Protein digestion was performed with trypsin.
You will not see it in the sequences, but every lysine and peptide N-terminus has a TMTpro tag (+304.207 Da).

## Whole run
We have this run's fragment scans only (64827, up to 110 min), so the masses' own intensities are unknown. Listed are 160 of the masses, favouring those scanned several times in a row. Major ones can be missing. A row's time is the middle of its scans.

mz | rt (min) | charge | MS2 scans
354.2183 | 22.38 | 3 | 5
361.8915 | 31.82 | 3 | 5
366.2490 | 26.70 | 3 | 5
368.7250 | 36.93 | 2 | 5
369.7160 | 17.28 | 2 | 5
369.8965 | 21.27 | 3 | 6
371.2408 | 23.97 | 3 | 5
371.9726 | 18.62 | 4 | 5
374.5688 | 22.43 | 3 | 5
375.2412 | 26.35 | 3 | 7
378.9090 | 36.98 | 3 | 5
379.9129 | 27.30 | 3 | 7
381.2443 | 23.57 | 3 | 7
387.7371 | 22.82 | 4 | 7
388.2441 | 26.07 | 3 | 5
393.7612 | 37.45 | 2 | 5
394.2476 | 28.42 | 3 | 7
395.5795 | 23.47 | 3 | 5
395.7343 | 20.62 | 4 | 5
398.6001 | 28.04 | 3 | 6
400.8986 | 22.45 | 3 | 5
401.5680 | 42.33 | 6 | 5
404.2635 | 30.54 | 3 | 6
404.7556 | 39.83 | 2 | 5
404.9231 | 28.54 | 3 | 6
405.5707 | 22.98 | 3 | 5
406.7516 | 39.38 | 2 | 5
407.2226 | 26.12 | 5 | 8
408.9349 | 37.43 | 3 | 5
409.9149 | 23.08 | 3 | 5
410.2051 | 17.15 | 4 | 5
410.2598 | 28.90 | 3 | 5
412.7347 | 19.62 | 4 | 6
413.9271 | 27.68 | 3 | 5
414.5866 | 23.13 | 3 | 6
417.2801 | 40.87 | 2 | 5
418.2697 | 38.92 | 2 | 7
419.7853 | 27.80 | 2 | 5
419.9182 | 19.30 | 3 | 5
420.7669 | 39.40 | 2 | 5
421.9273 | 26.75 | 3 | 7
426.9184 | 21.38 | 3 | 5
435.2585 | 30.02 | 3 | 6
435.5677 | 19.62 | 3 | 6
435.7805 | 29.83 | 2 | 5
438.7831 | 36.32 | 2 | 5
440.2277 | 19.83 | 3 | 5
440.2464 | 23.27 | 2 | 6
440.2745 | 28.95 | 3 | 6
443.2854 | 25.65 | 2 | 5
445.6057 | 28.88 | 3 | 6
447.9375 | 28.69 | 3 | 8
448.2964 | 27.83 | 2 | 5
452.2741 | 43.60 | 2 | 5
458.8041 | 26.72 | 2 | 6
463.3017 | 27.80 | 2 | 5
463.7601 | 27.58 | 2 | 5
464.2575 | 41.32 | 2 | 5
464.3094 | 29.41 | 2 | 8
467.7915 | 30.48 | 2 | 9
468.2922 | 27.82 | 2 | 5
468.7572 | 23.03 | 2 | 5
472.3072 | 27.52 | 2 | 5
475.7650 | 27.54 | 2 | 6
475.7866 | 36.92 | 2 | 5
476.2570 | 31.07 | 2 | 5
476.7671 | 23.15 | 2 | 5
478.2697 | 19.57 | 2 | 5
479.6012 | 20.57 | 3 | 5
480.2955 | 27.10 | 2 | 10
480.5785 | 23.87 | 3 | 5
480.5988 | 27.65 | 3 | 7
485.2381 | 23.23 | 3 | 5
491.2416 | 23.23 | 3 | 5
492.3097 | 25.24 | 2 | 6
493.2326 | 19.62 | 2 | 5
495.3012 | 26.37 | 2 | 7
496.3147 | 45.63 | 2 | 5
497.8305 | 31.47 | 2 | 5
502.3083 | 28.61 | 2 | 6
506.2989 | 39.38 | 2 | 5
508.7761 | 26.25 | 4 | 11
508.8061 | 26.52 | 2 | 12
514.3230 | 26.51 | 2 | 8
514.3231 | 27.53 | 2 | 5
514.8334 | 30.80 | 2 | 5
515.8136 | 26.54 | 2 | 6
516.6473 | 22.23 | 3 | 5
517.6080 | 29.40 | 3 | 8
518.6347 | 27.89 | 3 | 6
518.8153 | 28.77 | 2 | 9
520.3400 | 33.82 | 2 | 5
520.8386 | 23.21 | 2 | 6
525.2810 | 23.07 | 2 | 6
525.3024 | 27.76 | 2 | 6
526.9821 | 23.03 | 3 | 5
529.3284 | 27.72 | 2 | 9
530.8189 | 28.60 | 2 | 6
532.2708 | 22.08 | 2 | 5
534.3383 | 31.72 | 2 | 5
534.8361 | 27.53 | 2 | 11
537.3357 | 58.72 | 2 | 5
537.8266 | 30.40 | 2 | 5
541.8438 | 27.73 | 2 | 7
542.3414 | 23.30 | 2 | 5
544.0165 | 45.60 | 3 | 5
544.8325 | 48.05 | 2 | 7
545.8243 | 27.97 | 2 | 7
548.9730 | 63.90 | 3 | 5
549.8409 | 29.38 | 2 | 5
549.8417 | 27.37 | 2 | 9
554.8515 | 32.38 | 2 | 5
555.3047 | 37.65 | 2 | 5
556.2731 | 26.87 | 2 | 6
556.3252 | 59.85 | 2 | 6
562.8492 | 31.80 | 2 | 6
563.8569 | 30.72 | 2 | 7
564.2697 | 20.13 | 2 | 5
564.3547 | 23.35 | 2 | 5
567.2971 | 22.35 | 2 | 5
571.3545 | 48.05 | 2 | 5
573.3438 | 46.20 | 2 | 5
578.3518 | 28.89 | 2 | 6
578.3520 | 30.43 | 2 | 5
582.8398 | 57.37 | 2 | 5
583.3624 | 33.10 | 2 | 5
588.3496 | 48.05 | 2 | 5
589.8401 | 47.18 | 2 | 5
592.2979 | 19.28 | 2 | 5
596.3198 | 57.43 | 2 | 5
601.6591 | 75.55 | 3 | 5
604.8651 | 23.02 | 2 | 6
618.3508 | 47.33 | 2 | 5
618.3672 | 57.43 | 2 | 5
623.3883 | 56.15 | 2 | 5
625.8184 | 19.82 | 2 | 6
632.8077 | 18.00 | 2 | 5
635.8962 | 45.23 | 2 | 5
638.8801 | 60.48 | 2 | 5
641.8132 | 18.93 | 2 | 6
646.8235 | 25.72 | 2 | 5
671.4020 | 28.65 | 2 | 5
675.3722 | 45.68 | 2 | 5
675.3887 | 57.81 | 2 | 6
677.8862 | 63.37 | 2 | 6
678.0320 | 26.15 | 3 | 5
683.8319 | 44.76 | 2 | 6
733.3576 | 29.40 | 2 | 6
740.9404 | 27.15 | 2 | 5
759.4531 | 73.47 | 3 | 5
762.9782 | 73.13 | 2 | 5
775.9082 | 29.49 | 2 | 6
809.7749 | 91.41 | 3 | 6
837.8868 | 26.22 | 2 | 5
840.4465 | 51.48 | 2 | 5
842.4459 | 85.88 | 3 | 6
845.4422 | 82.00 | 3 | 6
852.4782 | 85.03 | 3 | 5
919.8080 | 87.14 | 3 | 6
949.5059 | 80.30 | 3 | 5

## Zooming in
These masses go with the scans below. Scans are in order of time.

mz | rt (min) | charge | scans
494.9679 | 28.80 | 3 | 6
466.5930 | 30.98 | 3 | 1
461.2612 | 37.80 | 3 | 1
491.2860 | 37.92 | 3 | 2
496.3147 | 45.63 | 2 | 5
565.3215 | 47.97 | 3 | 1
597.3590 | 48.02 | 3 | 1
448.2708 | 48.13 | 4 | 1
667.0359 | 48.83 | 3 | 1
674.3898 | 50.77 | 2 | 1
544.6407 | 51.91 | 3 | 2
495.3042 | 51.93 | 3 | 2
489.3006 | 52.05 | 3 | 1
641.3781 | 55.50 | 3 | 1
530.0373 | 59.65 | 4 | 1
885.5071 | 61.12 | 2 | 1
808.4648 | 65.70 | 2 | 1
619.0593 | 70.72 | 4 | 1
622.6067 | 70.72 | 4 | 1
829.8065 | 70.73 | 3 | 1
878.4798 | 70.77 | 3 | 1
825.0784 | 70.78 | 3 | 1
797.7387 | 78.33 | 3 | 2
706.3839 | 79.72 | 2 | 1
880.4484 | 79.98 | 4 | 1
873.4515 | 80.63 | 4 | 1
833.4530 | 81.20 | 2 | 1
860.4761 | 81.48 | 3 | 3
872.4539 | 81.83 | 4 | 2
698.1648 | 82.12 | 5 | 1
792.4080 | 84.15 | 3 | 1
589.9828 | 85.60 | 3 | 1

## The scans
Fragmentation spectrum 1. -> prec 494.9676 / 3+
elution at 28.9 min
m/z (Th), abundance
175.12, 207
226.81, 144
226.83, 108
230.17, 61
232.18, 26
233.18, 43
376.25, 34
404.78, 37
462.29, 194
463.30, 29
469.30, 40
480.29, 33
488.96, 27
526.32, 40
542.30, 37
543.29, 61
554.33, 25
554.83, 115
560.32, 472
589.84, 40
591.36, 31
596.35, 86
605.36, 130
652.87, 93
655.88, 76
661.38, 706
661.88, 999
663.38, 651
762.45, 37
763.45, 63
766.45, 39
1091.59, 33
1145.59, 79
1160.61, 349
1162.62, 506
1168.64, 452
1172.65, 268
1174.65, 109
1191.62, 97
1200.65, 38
Peak assignments: [(175.12, "y1"), (376.25, "b1"), (404.78, "b2++"), (462.29, "b3++"), (488.96, "prec-H2O+++"), (526.32, "b4++"), (542.30, "y5-H2O"), (543.29, "y5-NH3"), (554.33, "y7++"), (554.83, "b5++"), (560.32, "y5"), (596.35, "b6-H2O++"), (605.36, "b6++")]
Peptide call: AKDQGTVR (confident, 99%)

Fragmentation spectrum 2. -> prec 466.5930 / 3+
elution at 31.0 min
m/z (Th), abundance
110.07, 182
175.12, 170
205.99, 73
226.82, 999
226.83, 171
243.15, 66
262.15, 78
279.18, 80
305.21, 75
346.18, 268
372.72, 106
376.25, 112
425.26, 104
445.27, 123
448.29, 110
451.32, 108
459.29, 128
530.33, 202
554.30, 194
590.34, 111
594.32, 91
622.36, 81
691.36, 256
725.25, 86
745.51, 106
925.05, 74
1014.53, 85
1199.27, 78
Peak assignments: [(110.07, "H immonium"), (175.12, "y1"), (305.21, "tag ion"), (346.18, "y5++"), (376.25, "b1"), (425.26, "y3"), (459.29, "b2-CH4SO"), (530.33, "b3-CH4SO"), (554.30, "y4"), (594.32, "b3"), (691.36, "y5")]
Peptide call: AM(+15.99)AIHEHIR (confident, 99%)

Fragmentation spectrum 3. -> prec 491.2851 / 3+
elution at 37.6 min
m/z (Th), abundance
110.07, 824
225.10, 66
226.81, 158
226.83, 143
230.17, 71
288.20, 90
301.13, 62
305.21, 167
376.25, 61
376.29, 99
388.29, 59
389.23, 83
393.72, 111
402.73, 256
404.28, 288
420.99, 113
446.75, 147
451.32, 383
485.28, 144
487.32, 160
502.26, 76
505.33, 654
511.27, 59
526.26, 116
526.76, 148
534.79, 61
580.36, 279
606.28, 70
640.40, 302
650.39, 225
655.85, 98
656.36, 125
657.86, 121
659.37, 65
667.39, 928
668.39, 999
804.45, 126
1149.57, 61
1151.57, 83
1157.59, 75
Peak assignments: [(110.07, "H immonium"), (225.10, "HS internal"), (301.13, "YH internal"), (305.21, "tag ion"), (376.29, "a1"), (393.72, "y4-H2O++"), (402.73, "y4++"), (404.28, "b1"), (446.75, "b5++"), (451.32, "y1"), (485.28, "prec-H2O+++"), (487.32, "b2-H2O"), (502.26, "b6-H2O++"), (505.33, "b2"), (511.27, "b6++"), (534.79, "y6++"), (580.36, "y2"), (640.40, "a3"), (650.39, "b3-H2O"), (667.39, "y3"), (668.39, "b3"), (804.45, "y4")]
Peptide call: VTYHSEK (confident, 99%)

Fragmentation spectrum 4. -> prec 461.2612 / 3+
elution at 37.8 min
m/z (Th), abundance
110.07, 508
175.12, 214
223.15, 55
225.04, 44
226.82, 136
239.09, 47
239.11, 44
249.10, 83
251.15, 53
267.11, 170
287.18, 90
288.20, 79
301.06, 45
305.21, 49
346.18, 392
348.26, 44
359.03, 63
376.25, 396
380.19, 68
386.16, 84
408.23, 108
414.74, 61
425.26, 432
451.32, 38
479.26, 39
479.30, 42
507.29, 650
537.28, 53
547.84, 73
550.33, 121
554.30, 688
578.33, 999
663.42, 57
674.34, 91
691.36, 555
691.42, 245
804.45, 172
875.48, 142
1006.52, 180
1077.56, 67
Relative to scan 2, the neutral mass is about 16.00 Da lighter. The peaks in common include that scan's b1, y1, y3, y4, y5 and y5++. Moved by the same mass: scan 2's b3 to 578.33.
Peak assignments: [(110.07, "H immonium"), (175.12, "y1"), (223.15, "IH-CO internal"), (239.11, "HE-CO internal"), (249.10, "HE-H2O internal"), (251.15, "IH internal"), (267.11, "HE internal"), (288.20, "y2"), (305.21, "tag ion"), (346.18, "y5++"), (348.26, "a1"), (376.25, "b1"), (380.19, "IHE internal"), (408.23, "y3-NH3"), (414.74, "b5++"), (425.26, "y3"), (479.26, "b6++"), (479.30, "a2"), (507.29, "b2"), (537.28, "y4-NH3"), (550.33, "a3"), (554.30, "y4"), (578.33, "b3"), (663.42, "a4"), (674.34, "y5-NH3"), (691.36, "y5"), (691.42, "b4"), (804.45, "y6"), (875.48, "y7"), (1006.52, "y8")]
Peptide call: AMAIHEHIR (confident, 99%)

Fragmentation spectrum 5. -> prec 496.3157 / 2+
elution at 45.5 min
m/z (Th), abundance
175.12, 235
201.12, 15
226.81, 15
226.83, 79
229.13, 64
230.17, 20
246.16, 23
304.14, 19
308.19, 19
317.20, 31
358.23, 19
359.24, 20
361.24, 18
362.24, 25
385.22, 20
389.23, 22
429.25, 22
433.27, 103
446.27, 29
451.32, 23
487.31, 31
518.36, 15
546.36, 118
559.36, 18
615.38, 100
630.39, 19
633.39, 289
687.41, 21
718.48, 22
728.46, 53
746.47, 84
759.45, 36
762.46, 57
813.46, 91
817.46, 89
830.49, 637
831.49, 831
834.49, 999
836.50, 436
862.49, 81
Peak assignments: [(175.12, "y1"), (229.13, "y2-NH3"), (246.16, "y2"), (359.24, "y3"), (362.24, "b1"), (429.25, "y4-NH3"), (433.27, "b2"), (446.27, "y4"), (487.31, "prec-H2O++"), (518.36, "a3"), (546.36, "b3"), (559.36, "y5"), (615.38, "b4-H2O"), (630.39, "y6"), (633.39, "b4"), (718.48, "a5"), (728.46, "b5-H2O"), (746.47, "b5")]
Peptide call: GAISIAR (confident, 99%)

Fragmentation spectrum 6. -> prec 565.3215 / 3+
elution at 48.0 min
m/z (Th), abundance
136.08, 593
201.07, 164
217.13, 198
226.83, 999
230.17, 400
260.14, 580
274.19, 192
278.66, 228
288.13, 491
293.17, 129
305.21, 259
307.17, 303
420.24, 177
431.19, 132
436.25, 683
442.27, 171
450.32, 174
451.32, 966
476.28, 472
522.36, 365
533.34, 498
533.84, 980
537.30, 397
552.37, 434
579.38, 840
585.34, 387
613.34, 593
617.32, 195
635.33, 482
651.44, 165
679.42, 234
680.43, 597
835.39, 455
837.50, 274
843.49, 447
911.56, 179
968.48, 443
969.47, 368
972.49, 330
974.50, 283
Peak assignments: [(305.21, "tag ion"), (307.17, "b3++"), (431.19, "PFGE internal"), (451.32, "y1"), (476.28, "b2"), (552.37, "y2"), (585.34, "a3"), (613.34, "b3"), (651.44, "y3"), (837.50, "y5")]
Peptide call: GNHPFGEVTK (confident, 99%)

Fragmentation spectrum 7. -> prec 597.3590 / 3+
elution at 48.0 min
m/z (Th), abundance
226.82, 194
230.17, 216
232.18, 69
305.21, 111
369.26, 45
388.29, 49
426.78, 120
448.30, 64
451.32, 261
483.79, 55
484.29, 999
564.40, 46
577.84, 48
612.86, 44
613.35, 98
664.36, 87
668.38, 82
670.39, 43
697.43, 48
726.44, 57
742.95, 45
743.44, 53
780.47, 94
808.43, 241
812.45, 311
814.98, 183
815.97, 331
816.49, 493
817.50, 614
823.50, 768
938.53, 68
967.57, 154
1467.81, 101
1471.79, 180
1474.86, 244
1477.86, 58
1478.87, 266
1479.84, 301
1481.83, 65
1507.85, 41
Peak assignments: [(305.21, "tag ion"), (369.26, "b1++"), (426.78, "b2++"), (451.32, "y1"), (484.29, "b3++"), (670.39, "b6++"), (726.44, "y3"), (823.50, "y4"), (938.53, "y5"), (967.57, "b3")]
Peptide call: KDDPQFK (confident, 99%)

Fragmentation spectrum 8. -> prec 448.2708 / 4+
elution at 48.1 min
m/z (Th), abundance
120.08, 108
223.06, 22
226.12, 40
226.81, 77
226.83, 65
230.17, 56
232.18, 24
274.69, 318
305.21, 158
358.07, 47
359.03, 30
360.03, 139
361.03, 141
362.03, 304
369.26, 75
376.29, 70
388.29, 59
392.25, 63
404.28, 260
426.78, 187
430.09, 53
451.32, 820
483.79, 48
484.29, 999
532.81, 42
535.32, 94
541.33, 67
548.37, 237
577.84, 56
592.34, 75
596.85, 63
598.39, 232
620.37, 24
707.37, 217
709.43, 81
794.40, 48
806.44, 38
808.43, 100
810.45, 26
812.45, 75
The same neutral mass as scan 7, in a different charge state and at about the same time. Recurring here: that scan's b1++, b2++, b3++ and y1.
Peak assignments: [(120.08, "F immonium"), (226.12, "PQ internal"), (305.21, "tag ion"), (369.26, "b1++"), (426.78, "b2++"), (451.32, "y1"), (484.29, "b3++"), (532.81, "b4++"), (596.85, "b5++"), (598.39, "y2"), (709.43, "y3-NH3")]
Peptide call: KDDPQFK (confident, 99%)

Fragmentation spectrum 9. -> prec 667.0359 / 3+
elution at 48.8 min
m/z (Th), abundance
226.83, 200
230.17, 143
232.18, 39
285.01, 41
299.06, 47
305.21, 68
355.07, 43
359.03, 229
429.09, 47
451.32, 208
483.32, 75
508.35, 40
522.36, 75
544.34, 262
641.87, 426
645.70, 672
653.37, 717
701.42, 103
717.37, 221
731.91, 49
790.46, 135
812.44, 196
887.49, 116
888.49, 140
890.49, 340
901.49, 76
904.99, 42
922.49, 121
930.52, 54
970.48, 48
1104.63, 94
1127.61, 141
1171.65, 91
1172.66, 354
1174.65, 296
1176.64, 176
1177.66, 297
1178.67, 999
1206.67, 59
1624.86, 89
Peak assignments: [(305.21, "tag ion"), (483.32, "b3++"), (641.87, "b6++"), (645.70, "prec-CH4SO+++"), (653.37, "y6-CH4SO"), (717.37, "y6"), (970.48, "y9-CH4SO")]
Peptide call: KVEMADPM(+15.99)VAQR (possible, 60%)

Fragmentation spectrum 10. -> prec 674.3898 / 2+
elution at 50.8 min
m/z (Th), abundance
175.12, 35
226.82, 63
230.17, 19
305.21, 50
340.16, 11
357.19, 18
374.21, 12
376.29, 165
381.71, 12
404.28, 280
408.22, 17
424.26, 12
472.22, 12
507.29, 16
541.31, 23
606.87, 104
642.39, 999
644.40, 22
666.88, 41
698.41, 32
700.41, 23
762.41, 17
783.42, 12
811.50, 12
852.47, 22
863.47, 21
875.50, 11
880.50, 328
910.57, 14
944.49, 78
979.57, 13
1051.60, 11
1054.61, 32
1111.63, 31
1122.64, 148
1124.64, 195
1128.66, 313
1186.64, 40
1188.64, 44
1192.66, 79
Peak assignments: [(175.12, "y1"), (305.21, "tag ion"), (357.19, "y3-NH3"), (374.21, "y3"), (376.29, "a1"), (404.28, "b1"), (642.39, "prec-CH4SO++"), (698.41, "b4-CH4SO"), (700.41, "y6"), (762.41, "b4"), (811.50, "b5-CH4SO"), (875.50, "b5"), (880.50, "y8-CH4SO"), (910.57, "b6-CH4SO"), (944.49, "y8")]
Peptide call: VPM(+15.99)NIVAQR (confident, 99%)

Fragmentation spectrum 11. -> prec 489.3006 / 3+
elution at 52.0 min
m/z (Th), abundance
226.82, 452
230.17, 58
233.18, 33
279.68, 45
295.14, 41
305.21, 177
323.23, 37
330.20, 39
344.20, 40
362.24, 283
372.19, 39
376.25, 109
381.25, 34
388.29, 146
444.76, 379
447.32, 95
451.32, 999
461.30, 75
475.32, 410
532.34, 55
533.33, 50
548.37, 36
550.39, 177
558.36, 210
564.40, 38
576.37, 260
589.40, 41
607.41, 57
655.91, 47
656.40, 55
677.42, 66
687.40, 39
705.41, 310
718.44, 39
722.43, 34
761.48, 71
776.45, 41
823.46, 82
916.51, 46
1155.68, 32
Peak assignments: [(305.21, "tag ion"), (362.24, "b1"), (381.25, "y5++"), (447.32, "a2"), (451.32, "y1"), (475.32, "b2"), (548.37, "a3"), (550.39, "y2"), (558.36, "b3-H2O"), (576.37, "b3"), (589.40, "y3-H2O"), (607.41, "y3"), (677.42, "a4"), (687.40, "b4-H2O"), (705.41, "b4"), (761.48, "y5"), (776.45, "b5"), (916.51, "b7")]
Peptide call: GITEAT(-18.01)GVK (probable, 90%)

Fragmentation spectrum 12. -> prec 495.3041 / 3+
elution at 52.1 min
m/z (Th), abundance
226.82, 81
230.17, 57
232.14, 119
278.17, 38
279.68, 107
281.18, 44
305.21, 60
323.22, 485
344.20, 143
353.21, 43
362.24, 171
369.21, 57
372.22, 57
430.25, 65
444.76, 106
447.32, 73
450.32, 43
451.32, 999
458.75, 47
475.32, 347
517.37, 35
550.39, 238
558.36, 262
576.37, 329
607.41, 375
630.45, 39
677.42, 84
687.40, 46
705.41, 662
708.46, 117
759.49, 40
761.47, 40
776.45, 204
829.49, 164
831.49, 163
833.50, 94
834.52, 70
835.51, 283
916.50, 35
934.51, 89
Relative to scan 11, the neutral mass is about 18.01 Da heavier. Recurring here: scan 11's b1, b2, b3, b4, b5, y1, y2 and y3. Shifted by that mass: scan 11's b7 to 934.51.
Peak assignments: [(305.21, "tag ion"), (362.24, "b1"), (447.32, "a2"), (451.32, "y1"), (475.32, "b2"), (550.39, "y2"), (558.36, "b3-H2O"), (576.37, "b3"), (607.41, "y3"), (677.42, "a4"), (687.40, "b4-H2O"), (705.41, "b4"), (708.46, "y4"), (776.45, "b5"), (916.50, "b7-H2O"), (934.51, "b7")]
Peptide call: GITEATGVK (confident, 99%)

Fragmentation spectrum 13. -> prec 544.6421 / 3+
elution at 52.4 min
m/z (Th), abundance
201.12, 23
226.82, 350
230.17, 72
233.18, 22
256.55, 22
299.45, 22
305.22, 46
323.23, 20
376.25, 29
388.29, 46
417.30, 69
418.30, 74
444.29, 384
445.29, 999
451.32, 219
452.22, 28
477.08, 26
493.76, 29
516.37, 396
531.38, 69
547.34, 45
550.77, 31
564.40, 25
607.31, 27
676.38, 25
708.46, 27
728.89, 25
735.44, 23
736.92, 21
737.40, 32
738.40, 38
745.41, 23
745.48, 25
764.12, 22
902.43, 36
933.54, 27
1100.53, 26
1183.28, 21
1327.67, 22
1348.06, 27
Peak assignments: [(305.22, "tag ion"), (418.30, "b1"), (451.32, "y1"), (547.34, "b2"), (564.40, "y2"), (676.38, "b3"), (708.46, "y4")]
Peptide call: IEETM(+15.99)GSIK (probable, 90%)

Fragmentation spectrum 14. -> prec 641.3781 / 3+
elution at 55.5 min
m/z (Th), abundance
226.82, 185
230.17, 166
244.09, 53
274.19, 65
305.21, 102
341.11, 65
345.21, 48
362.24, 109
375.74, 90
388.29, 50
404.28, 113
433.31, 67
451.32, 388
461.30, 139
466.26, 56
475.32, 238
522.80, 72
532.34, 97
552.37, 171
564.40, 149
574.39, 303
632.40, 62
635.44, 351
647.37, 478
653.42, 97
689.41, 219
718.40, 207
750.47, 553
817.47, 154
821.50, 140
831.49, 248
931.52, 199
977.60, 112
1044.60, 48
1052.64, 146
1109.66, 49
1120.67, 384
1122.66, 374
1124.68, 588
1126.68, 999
Peak assignments: [(305.21, "tag ion"), (375.74, "y4++"), (404.28, "b1"), (433.31, "y1-H2O"), (451.32, "y1"), (475.32, "b2"), (552.37, "y2"), (574.39, "b3"), (653.42, "y3"), (689.41, "b4"), (750.47, "y4"), (817.47, "b5"), (931.52, "b6"), (1044.60, "b7")]
Peptide call: VAVDQNLQPTTK (confident, 99%)

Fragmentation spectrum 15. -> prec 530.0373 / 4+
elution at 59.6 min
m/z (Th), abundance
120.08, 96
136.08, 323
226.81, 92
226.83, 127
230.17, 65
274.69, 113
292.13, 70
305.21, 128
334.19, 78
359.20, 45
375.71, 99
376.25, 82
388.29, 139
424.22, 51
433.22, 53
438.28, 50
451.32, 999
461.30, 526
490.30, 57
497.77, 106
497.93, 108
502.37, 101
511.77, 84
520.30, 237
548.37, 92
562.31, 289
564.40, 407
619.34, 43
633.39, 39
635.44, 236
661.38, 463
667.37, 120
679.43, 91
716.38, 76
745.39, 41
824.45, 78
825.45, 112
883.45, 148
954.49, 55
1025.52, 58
Peak assignments: [(120.08, "F immonium"), (274.69, "y2++"), (305.21, "tag ion"), (376.25, "b1"), (451.32, "y1"), (511.77, "b7++"), (548.37, "y2")]
Peptide call: ADSHLGHLFDDGPK (probable, 90%)
Likely also present: GAEVYQAIK, charge 3, m/z 529.65; its peaks: b3 562.31, y2 564.40, y3 635.44, b4 661.38, b5 824.45

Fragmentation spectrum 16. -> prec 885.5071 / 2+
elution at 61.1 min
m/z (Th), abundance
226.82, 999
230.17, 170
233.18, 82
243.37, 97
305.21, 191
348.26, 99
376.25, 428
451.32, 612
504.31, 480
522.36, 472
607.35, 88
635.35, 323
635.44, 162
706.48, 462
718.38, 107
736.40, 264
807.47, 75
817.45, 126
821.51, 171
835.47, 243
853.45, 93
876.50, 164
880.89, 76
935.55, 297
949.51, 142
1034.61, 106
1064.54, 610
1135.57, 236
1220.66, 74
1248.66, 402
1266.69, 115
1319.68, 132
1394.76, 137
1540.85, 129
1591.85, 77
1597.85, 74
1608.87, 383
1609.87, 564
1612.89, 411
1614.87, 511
Peak assignments: [(305.21, "tag ion"), (348.26, "a1"), (376.25, "b1"), (451.32, "y1"), (504.31, "b2"), (522.36, "y2"), (607.35, "a3"), (635.35, "b3"), (635.44, "y3"), (706.48, "y4"), (718.38, "b4-H2O"), (736.40, "b4"), (807.47, "a5"), (817.45, "b5-H2O"), (821.51, "y5"), (835.47, "b5"), (876.50, "prec-H2O++"), (935.55, "y6"), (949.51, "b6"), (1034.61, "y7"), (1064.54, "b7"), (1135.57, "b8"), (1220.66, "a9"), (1248.66, "b9"), (1266.69, "y9"), (1319.68, "b10"), (1394.76, "y10")]
Peptide call: AQMTVNDALAK (confident, 99%)

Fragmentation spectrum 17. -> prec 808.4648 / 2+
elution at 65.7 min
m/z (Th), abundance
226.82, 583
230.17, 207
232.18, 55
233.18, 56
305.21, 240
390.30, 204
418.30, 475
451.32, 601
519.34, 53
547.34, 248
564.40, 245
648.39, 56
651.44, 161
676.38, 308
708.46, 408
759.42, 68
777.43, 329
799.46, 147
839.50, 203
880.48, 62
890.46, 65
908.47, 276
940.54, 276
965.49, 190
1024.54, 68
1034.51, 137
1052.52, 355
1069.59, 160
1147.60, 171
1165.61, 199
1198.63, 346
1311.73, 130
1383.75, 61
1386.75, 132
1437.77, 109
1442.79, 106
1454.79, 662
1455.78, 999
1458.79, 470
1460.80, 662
Against scan 13, the neutral mass is about 15.99 Da lighter. The peaks in common include scan 13's b1, b2, b3, y1, y2 and y4.
Peak assignments: [(305.21, "tag ion"), (390.30, "a1"), (418.30, "b1"), (451.32, "y1"), (519.34, "a2"), (547.34, "b2"), (564.40, "y2"), (648.39, "a3"), (651.44, "y3"), (676.38, "b3"), (708.46, "y4"), (759.42, "b4-H2O"), (777.43, "b4"), (799.46, "prec-H2O++"), (839.50, "y5"), (880.48, "a5"), (890.46, "b5-H2O"), (908.47, "b5"), (940.54, "y6"), (965.49, "b6"), (1034.51, "b7-H2O"), (1052.52, "b7"), (1069.59, "y7"), (1147.60, "b8-H2O"), (1165.61, "b8"), (1198.63, "y8")]
Peptide call: IEETMGSIK (confident, 99%)

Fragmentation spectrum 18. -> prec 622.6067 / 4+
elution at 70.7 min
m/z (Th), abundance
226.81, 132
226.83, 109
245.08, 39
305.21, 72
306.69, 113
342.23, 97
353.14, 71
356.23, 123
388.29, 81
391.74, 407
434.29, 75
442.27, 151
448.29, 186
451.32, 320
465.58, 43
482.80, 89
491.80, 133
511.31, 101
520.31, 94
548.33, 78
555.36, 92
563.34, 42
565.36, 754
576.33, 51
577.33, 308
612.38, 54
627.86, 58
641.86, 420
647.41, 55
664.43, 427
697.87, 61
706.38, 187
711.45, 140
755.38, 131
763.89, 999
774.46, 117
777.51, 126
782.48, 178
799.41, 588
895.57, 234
Peak assignments: [(245.08, "ED internal"), (305.21, "tag ion"), (306.69, "b3++"), (356.23, "b4++"), (391.74, "b5++"), (434.29, "y1-NH3"), (442.27, "b1"), (448.29, "b6++"), (451.32, "y1"), (482.80, "b7-H2O++"), (491.80, "b7++"), (511.31, "b8-H2O++"), (520.31, "b8++"), (548.33, "y2-NH3"), (555.36, "b2"), (565.36, "y2"), (577.33, "b9++"), (612.38, "b3"), (641.86, "b10++"), (647.41, "y3-NH3"), (664.43, "y3"), (697.87, "b11-NH3++"), (706.38, "b11++"), (711.45, "b4"), (755.38, "b12-NH3++"), (763.89, "b12++"), (777.51, "y4"), (782.48, "b5"), (799.41, "b13++"), (895.57, "b6")]
Peptide call: HIGVAISGNEEDALLVNK (confident, 99%)

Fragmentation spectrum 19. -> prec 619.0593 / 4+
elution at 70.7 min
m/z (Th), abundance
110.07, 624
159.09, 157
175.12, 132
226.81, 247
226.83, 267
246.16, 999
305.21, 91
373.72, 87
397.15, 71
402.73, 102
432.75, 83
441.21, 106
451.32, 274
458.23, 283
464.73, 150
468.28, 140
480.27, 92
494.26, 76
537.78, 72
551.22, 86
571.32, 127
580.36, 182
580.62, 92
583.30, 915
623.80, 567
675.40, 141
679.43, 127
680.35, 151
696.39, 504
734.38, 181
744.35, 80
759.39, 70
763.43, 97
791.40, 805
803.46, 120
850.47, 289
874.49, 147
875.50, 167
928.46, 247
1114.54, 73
Peak assignments: [(110.07, "H immonium"), (159.09, "W immonium"), (175.12, "y1"), (246.16, "y2"), (305.21, "tag ion"), (397.15, "HSGD internal"), (441.21, "y4-NH3"), (458.23, "y4"), (464.73, "y8++"), (468.28, "b1"), (494.26, "b6++"), (537.78, "b7++"), (551.22, "PGHSGD internal"), (571.32, "y5"), (580.62, "b13+++"), (583.30, "b2"), (623.80, "b9++"), (680.35, "b10++"), (696.39, "b3"), (734.38, "y6"), (791.40, "y7"), (850.47, "b5"), (928.46, "y8"), (1114.54, "y9")]
Peptide call: YDLPGHSGDIWHGYLPDAR (confident, 99%)

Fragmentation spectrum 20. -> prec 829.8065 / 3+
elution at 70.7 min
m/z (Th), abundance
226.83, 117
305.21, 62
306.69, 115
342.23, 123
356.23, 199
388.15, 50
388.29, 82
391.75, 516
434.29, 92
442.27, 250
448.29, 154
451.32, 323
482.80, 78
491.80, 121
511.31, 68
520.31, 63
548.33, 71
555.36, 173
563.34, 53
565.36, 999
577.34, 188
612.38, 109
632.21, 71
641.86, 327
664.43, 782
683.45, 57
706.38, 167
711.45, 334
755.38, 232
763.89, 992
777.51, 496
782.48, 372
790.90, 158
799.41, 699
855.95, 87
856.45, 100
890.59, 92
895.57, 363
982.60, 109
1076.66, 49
Same neutral mass as scan 18, at another charge and at about the same time. Shared peaks include scan 18's b10++, b11++, b12++, b13++, y1, y2, y3 and y4.
Peak assignments: [(305.21, "tag ion"), (306.69, "b3++"), (356.23, "b4++"), (388.15, "SGNE internal"), (391.75, "b5++"), (434.29, "y1-NH3"), (442.27, "b1"), (448.29, "b6++"), (451.32, "y1"), (482.80, "b7-H2O++"), (491.80, "b7++"), (511.31, "b8-H2O++"), (520.31, "b8++"), (548.33, "y2-NH3"), (555.36, "b2"), (565.36, "y2"), (577.34, "b9++"), (612.38, "b3"), (641.86, "b10++"), (664.43, "y3"), (683.45, "a4"), (706.38, "b11++"), (711.45, "b4"), (755.38, "b12-NH3++"), (763.89, "b12++"), (777.51, "y4"), (782.48, "b5"), (790.90, "b13-NH3++"), (799.41, "b13++"), (855.95, "b14++"), (856.45, "b14++ isotope"), (890.59, "y5"), (895.57, "b6"), (982.60, "b7"), (1076.66, "y7")]
Peptide call: HIGVAISGNEEDALLVNK (confident, 99%)

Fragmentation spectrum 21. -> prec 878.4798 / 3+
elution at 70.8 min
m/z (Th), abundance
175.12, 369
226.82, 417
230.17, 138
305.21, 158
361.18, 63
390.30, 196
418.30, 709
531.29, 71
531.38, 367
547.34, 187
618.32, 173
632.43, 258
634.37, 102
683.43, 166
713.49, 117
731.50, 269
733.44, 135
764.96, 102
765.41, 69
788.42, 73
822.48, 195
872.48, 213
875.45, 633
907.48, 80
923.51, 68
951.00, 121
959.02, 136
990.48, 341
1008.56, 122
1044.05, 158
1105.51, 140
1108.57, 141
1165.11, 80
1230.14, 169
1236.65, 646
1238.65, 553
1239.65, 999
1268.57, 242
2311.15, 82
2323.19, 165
Peak assignments: [(175.12, "y1"), (305.21, "tag ion"), (361.18, "y3"), (390.30, "a1"), (418.30, "b1"), (531.29, "y5"), (547.34, "b2"), (618.32, "y6"), (634.37, "b3"), (683.43, "b7++"), (733.44, "b4"), (764.96, "b8++"), (788.42, "y8"), (822.48, "b9++"), (872.48, "prec-H2O+++"), (875.45, "y9"), (907.48, "y14++"), (923.51, "b11++"), (951.00, "y15++"), (959.02, "b12++"), (990.48, "y10"), (1008.56, "b13++"), (1044.05, "y17++"), (1105.51, "y11"), (1108.57, "y18++"), (1268.57, "y12")]
Peptide call: IESVSLKYDDSAVSGIADR (confident, 99%)

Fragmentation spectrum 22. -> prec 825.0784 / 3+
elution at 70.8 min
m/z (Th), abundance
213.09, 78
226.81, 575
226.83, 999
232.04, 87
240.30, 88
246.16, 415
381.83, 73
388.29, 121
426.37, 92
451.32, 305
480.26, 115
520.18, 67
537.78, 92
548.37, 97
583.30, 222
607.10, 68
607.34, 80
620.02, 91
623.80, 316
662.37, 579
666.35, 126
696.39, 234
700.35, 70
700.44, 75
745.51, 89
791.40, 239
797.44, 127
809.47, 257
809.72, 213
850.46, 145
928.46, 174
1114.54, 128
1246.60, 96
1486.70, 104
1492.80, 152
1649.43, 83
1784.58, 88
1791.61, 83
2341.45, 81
Same neutral mass as scan 19, in a different charge state and at about the same time. The peaks in common include that scan's b3, b5, b7++, b9++, y2, y7, y8 and y9.
Peak assignments: [(246.16, "y2"), (537.78, "b7++"), (583.30, "b2"), (623.80, "b9++"), (696.39, "b3"), (791.40, "y7"), (850.46, "b5"), (928.46, "y8"), (1114.54, "y9"), (1246.60, "b9"), (1486.70, "y13")]
Peptide call: YDLPGHSGDIWHGYLPDAR (confident, 99%)

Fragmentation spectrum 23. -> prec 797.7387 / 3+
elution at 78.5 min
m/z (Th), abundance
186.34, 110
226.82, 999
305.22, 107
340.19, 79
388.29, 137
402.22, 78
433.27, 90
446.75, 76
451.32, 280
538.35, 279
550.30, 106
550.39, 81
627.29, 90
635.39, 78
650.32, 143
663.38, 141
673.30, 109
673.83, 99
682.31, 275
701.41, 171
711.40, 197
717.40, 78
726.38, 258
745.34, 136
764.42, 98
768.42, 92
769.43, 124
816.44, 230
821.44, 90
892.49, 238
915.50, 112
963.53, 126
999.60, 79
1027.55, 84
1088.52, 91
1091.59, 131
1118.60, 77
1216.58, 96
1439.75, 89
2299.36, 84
Peak assignments: [(305.22, "tag ion"), (451.32, "y1"), (538.35, "y2"), (701.41, "y3"), (711.40, "b4"), (816.44, "y4"), (915.50, "y5"), (1088.52, "b7"), (1216.58, "b8")]
Peptide call: FSATFDDQM(+15.99)LVDYSK (confident, 99%)

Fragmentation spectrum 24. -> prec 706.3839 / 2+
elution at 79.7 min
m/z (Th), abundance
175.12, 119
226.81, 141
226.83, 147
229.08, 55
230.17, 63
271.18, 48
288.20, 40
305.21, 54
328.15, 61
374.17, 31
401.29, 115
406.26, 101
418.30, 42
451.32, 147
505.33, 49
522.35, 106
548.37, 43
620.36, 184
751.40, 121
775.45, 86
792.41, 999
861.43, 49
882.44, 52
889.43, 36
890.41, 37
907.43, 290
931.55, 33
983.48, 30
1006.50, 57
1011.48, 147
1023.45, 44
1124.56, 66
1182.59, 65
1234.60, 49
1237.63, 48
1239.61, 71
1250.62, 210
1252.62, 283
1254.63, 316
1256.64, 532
Peak assignments: [(175.12, "y1"), (271.18, "y2-NH3"), (288.20, "y2"), (305.21, "tag ion"), (374.17, "MEL internal"), (401.29, "y3"), (406.26, "b1"), (505.33, "b2"), (620.36, "b3"), (751.40, "b4"), (792.41, "y6"), (882.44, "b5"), (889.43, "y7-H2O"), (890.41, "y7-NH3"), (907.43, "y7"), (983.48, "a6"), (1006.50, "y8"), (1011.48, "b6"), (1124.56, "b7")]
Peptide call: TVN(+0.98)MMELIR (confident, 99%)

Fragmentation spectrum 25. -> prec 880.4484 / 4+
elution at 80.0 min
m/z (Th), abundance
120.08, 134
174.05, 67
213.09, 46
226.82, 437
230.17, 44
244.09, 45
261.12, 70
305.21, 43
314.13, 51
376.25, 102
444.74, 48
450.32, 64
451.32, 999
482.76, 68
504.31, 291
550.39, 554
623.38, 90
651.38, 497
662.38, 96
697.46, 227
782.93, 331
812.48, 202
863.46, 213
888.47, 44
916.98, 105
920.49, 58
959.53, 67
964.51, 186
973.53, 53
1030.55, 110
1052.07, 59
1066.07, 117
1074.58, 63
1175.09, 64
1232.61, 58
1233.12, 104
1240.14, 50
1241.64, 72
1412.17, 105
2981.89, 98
Peak assignments: [(120.08, "F immonium"), (213.09, "PD internal"), (244.09, "NE internal"), (261.12, "PY internal"), (305.21, "tag ion"), (314.13, "PDT internal"), (376.25, "b1"), (451.32, "y1"), (504.31, "b2"), (550.39, "y2"), (623.38, "a3"), (651.38, "b3"), (697.46, "y3"), (782.93, "b11++"), (812.48, "y4"), (863.46, "b5"), (916.98, "b14++"), (964.51, "b6"), (973.53, "b15++"), (1030.55, "b16++"), (1066.07, "b17++"), (1175.09, "b18++"), (1232.61, "b19++"), (1233.12, "b19++ isotope")]
Peptide call: AQFPDTPYIARPGNINAW(+31.99)DNEDFVK (probable, 90%)

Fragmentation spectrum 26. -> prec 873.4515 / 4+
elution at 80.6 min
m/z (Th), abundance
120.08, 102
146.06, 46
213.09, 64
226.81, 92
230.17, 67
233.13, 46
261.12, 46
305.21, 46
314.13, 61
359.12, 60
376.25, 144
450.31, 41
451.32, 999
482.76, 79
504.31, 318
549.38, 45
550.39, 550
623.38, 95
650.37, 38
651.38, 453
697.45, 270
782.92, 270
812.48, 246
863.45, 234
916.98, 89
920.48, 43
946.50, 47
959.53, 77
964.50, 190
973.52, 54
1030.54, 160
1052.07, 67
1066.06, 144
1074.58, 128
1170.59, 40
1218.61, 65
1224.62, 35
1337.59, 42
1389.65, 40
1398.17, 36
Compared with scan 25, this peptide measures about 27.99 Da lighter. Shared peaks include that scan's b14++, b15++, b16++, b17++, y1, y2, y3 and y4. Moved by the same mass, divided by the ion's charge: scan 25's b19++ to 1218.61.
Peak assignments: [(120.08, "F immonium"), (213.09, "PD internal"), (233.13, "PY-CO internal"), (261.12, "PY internal"), (305.21, "tag ion"), (314.13, "PDT internal"), (359.12, "DNE internal"), (376.25, "b1"), (451.32, "y1"), (504.31, "b2"), (550.39, "y2"), (623.38, "a3"), (651.38, "b3"), (697.45, "y3"), (782.92, "b11++"), (812.48, "y4"), (863.45, "b5"), (916.98, "b14++"), (946.50, "b6-H2O"), (964.50, "b6"), (973.52, "b15++"), (1030.54, "b16++"), (1066.06, "b17++"), (1170.59, "y7"), (1218.61, "b19++"), (1224.62, "b8")]
Peptide call: AQFPDTPYIARPGNINAW(+3.99)DNEDFVK (probable, 90%)

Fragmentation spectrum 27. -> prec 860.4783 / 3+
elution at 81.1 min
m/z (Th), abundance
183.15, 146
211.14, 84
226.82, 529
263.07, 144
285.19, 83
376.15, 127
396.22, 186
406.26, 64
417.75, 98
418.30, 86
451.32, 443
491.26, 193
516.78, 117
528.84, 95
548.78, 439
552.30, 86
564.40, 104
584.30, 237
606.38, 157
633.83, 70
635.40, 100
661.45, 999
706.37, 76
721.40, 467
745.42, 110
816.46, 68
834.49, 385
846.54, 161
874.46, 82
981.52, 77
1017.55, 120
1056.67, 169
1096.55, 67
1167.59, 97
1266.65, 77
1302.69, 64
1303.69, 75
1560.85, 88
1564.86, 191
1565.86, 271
Peak assignments: [(183.15, "PI-CO internal"), (211.14, "PI internal"), (263.07, "M(+15.99)D internal"), (376.15, "DLM(+15.99) internal"), (396.22, "PIGQ internal"), (406.26, "b1"), (451.32, "y1"), (528.84, "y7++"), (564.40, "y2"), (606.38, "b3"), (661.45, "y3"), (721.40, "b4"), (834.49, "b5"), (846.54, "y5"), (981.52, "b6"), (1056.67, "y7"), (1096.55, "b7"), (1167.59, "b8"), (1266.65, "b9")]
Peptide call: TSLDLM(+15.99)DAVADAPIGQPIK (confident, 99%)

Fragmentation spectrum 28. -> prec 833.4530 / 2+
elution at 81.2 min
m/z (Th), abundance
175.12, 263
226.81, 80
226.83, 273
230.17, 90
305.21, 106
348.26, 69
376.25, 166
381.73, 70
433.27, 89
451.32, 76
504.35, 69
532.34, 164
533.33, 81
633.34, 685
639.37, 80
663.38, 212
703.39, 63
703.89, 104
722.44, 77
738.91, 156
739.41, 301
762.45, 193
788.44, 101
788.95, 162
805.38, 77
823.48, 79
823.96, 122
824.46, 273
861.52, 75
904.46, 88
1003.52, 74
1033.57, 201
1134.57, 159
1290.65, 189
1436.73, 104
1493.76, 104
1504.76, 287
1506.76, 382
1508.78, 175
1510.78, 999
Peak assignments: [(175.12, "y1"), (305.21, "tag ion"), (348.26, "a1"), (376.25, "b1"), (433.27, "b2"), (504.35, "a3"), (532.34, "b3"), (633.34, "y5"), (663.38, "b4"), (762.45, "b5"), (805.38, "y7"), (861.52, "b6"), (904.46, "y8"), (1003.52, "y9"), (1033.57, "b8"), (1134.57, "y10"), (1290.65, "y12")]
Peptide call: AGVMVVGDVMLDR (confident, 99%)

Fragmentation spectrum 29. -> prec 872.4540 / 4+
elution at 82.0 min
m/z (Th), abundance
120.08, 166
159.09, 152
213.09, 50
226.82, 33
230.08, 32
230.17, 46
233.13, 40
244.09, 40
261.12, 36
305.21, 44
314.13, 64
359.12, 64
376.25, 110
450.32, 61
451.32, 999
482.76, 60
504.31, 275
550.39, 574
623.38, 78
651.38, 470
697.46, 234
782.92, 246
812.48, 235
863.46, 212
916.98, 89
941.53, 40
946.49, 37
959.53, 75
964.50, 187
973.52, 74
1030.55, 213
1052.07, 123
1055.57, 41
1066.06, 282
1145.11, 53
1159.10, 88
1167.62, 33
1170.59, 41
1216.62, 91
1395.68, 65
Relative to scan 26, the neutral mass is about 3.99 Da lighter. Shared peaks include that scan's b15++, b16++, b17++, y1, y2, y3, y4 and y7. Shifted by that mass, divided by the ion's charge: that scan's b19++ to 1216.62.
Peak assignments: [(120.08, "F immonium"), (159.09, "W immonium"), (213.09, "PD internal"), (230.08, "DN internal"), (233.13, "PY-CO internal"), (244.09, "NE internal"), (261.12, "PY internal"), (305.21, "tag ion"), (314.13, "PDT internal"), (359.12, "DNE internal"), (376.25, "b1"), (451.32, "y1"), (504.31, "b2"), (550.39, "y2"), (623.38, "a3"), (651.38, "b3"), (697.46, "y3"), (782.92, "b11++"), (812.48, "y4"), (863.46, "b5"), (916.98, "b14++"), (941.53, "y5"), (946.49, "b6-H2O"), (964.50, "b6"), (973.52, "b15++"), (1030.55, "b16++"), (1055.57, "y6"), (1066.06, "b17++"), (1159.10, "b18++"), (1170.59, "y7"), (1216.62, "b19++"), (1395.68, "b22++")]
Peptide call: AQFPDTPYIARPGNINAWDNEDFVK (confident, 99%)

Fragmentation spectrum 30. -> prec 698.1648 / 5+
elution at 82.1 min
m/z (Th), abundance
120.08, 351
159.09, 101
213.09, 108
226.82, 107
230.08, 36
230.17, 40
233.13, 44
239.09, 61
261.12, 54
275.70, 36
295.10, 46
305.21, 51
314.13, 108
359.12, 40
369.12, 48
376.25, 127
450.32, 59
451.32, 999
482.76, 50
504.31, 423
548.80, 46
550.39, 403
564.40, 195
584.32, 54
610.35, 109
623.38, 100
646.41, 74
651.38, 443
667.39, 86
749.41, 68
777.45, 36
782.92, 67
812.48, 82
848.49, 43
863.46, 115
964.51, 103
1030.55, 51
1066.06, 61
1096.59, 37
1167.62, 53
Same neutral mass as scan 29, in a different charge state and at about the same time. The peaks in common include scan 29's b5, b6, b11++, b16++, b17++, y1, y2 and y4.
Peak assignments: [(120.08, "F immonium"), (159.09, "W immonium"), (213.09, "PD internal"), (230.08, "DN internal"), (233.13, "PY-CO internal"), (261.12, "PY internal"), (275.70, "y2++"), (305.21, "tag ion"), (314.13, "PDT internal"), (359.12, "DNE internal"), (376.25, "b1"), (451.32, "y1"), (504.31, "b2"), (550.39, "y2"), (623.38, "a3"), (651.38, "b3"), (782.92, "b11++"), (812.48, "y4"), (863.46, "b5"), (964.51, "b6"), (1030.55, "b16++"), (1066.06, "b17++")]
Peptide call: AQFPDTPYIARPGNINAWDNEDFVK (probable, 90%)

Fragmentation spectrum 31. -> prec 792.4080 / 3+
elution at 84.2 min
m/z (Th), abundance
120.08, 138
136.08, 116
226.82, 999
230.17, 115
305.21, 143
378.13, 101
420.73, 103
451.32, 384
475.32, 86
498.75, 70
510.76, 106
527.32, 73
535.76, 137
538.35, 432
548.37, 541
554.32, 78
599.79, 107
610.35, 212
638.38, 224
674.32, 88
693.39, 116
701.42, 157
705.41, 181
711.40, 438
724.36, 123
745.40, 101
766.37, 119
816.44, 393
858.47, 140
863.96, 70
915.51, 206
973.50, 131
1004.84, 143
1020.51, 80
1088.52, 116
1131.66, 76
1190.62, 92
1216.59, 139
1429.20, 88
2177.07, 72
Compared with scan 23, this peptide measures about 15.99 Da lighter. Shared peaks include that scan's b4, b7, b8, y1, y2, y3, y4 and y5.
Peak assignments: [(120.08, "F immonium"), (136.08, "Y immonium"), (305.21, "tag ion"), (378.13, "FDD internal"), (451.32, "y1"), (538.35, "y2"), (610.35, "b3"), (693.39, "b4-H2O"), (701.42, "y3"), (711.40, "b4"), (816.44, "y4"), (858.47, "b5"), (915.51, "y5"), (973.50, "b6"), (1088.52, "b7"), (1216.59, "b8")]
Peptide call: FSATFDDQMLVDYSK (confident, 99%)

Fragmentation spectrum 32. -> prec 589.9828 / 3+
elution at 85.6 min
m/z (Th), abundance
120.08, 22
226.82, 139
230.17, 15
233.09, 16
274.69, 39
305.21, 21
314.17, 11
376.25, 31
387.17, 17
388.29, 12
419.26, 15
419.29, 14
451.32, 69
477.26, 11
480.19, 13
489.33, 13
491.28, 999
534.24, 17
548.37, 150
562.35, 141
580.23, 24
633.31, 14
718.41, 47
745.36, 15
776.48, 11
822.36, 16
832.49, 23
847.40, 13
Peak assignments: nothing assigned
Peptide call: no reliable match

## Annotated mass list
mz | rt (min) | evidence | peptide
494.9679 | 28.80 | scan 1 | AKDQGTVR
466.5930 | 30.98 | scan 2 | AM(+15.99)AIHEHIR
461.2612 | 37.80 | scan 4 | AMAIHEHIR
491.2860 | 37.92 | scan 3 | VTYHSEK
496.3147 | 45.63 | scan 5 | GAISIAR
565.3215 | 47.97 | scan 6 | GNHPFGEVTK
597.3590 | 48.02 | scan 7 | KDDPQFK
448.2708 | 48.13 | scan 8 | KDDPQFK
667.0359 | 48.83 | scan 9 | KVEMADPM(+15.99)VAQR (uncertain)
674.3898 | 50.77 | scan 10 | VPM(+15.99)NIVAQR
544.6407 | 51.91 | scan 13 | IEETM(+15.99)GSIK
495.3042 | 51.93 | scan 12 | GITEATGVK
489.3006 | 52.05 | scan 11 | GITEAT(-18.01)GVK
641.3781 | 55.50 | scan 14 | VAVDQNLQPTTK
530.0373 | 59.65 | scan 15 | ADSHLGHLFDDGPK
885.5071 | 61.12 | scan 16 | AQMTVNDALAK
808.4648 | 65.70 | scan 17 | IEETMGSIK
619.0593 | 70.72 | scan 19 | YDLPGHSGDIWHGYLPDAR
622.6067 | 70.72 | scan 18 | HIGVAISGNEEDALLVNK
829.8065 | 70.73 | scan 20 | HIGVAISGNEEDALLVNK
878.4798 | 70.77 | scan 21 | IESVSLKYDDSAVSGIADR
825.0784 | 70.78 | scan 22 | YDLPGHSGDIWHGYLPDAR
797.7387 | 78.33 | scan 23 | FSATFDDQM(+15.99)LVDYSK
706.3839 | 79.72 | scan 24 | TVN(+0.98)MMELIR
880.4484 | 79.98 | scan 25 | AQFPDTPYIARPGNINAW(+31.99)DNEDFVK
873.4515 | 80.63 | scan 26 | AQFPDTPYIARPGNINAW(+3.99)DNEDFVK
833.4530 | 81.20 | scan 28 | AGVMVVGDVMLDR
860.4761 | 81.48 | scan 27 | TSLDLM(+15.99)DAVADAPIGQPIK
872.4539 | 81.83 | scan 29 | AQFPDTPYIARPGNINAWDNEDFVK
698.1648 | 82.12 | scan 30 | AQFPDTPYIARPGNINAWDNEDFVK
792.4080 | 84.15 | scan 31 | FSATFDDQMLVDYSK
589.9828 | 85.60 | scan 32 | unknown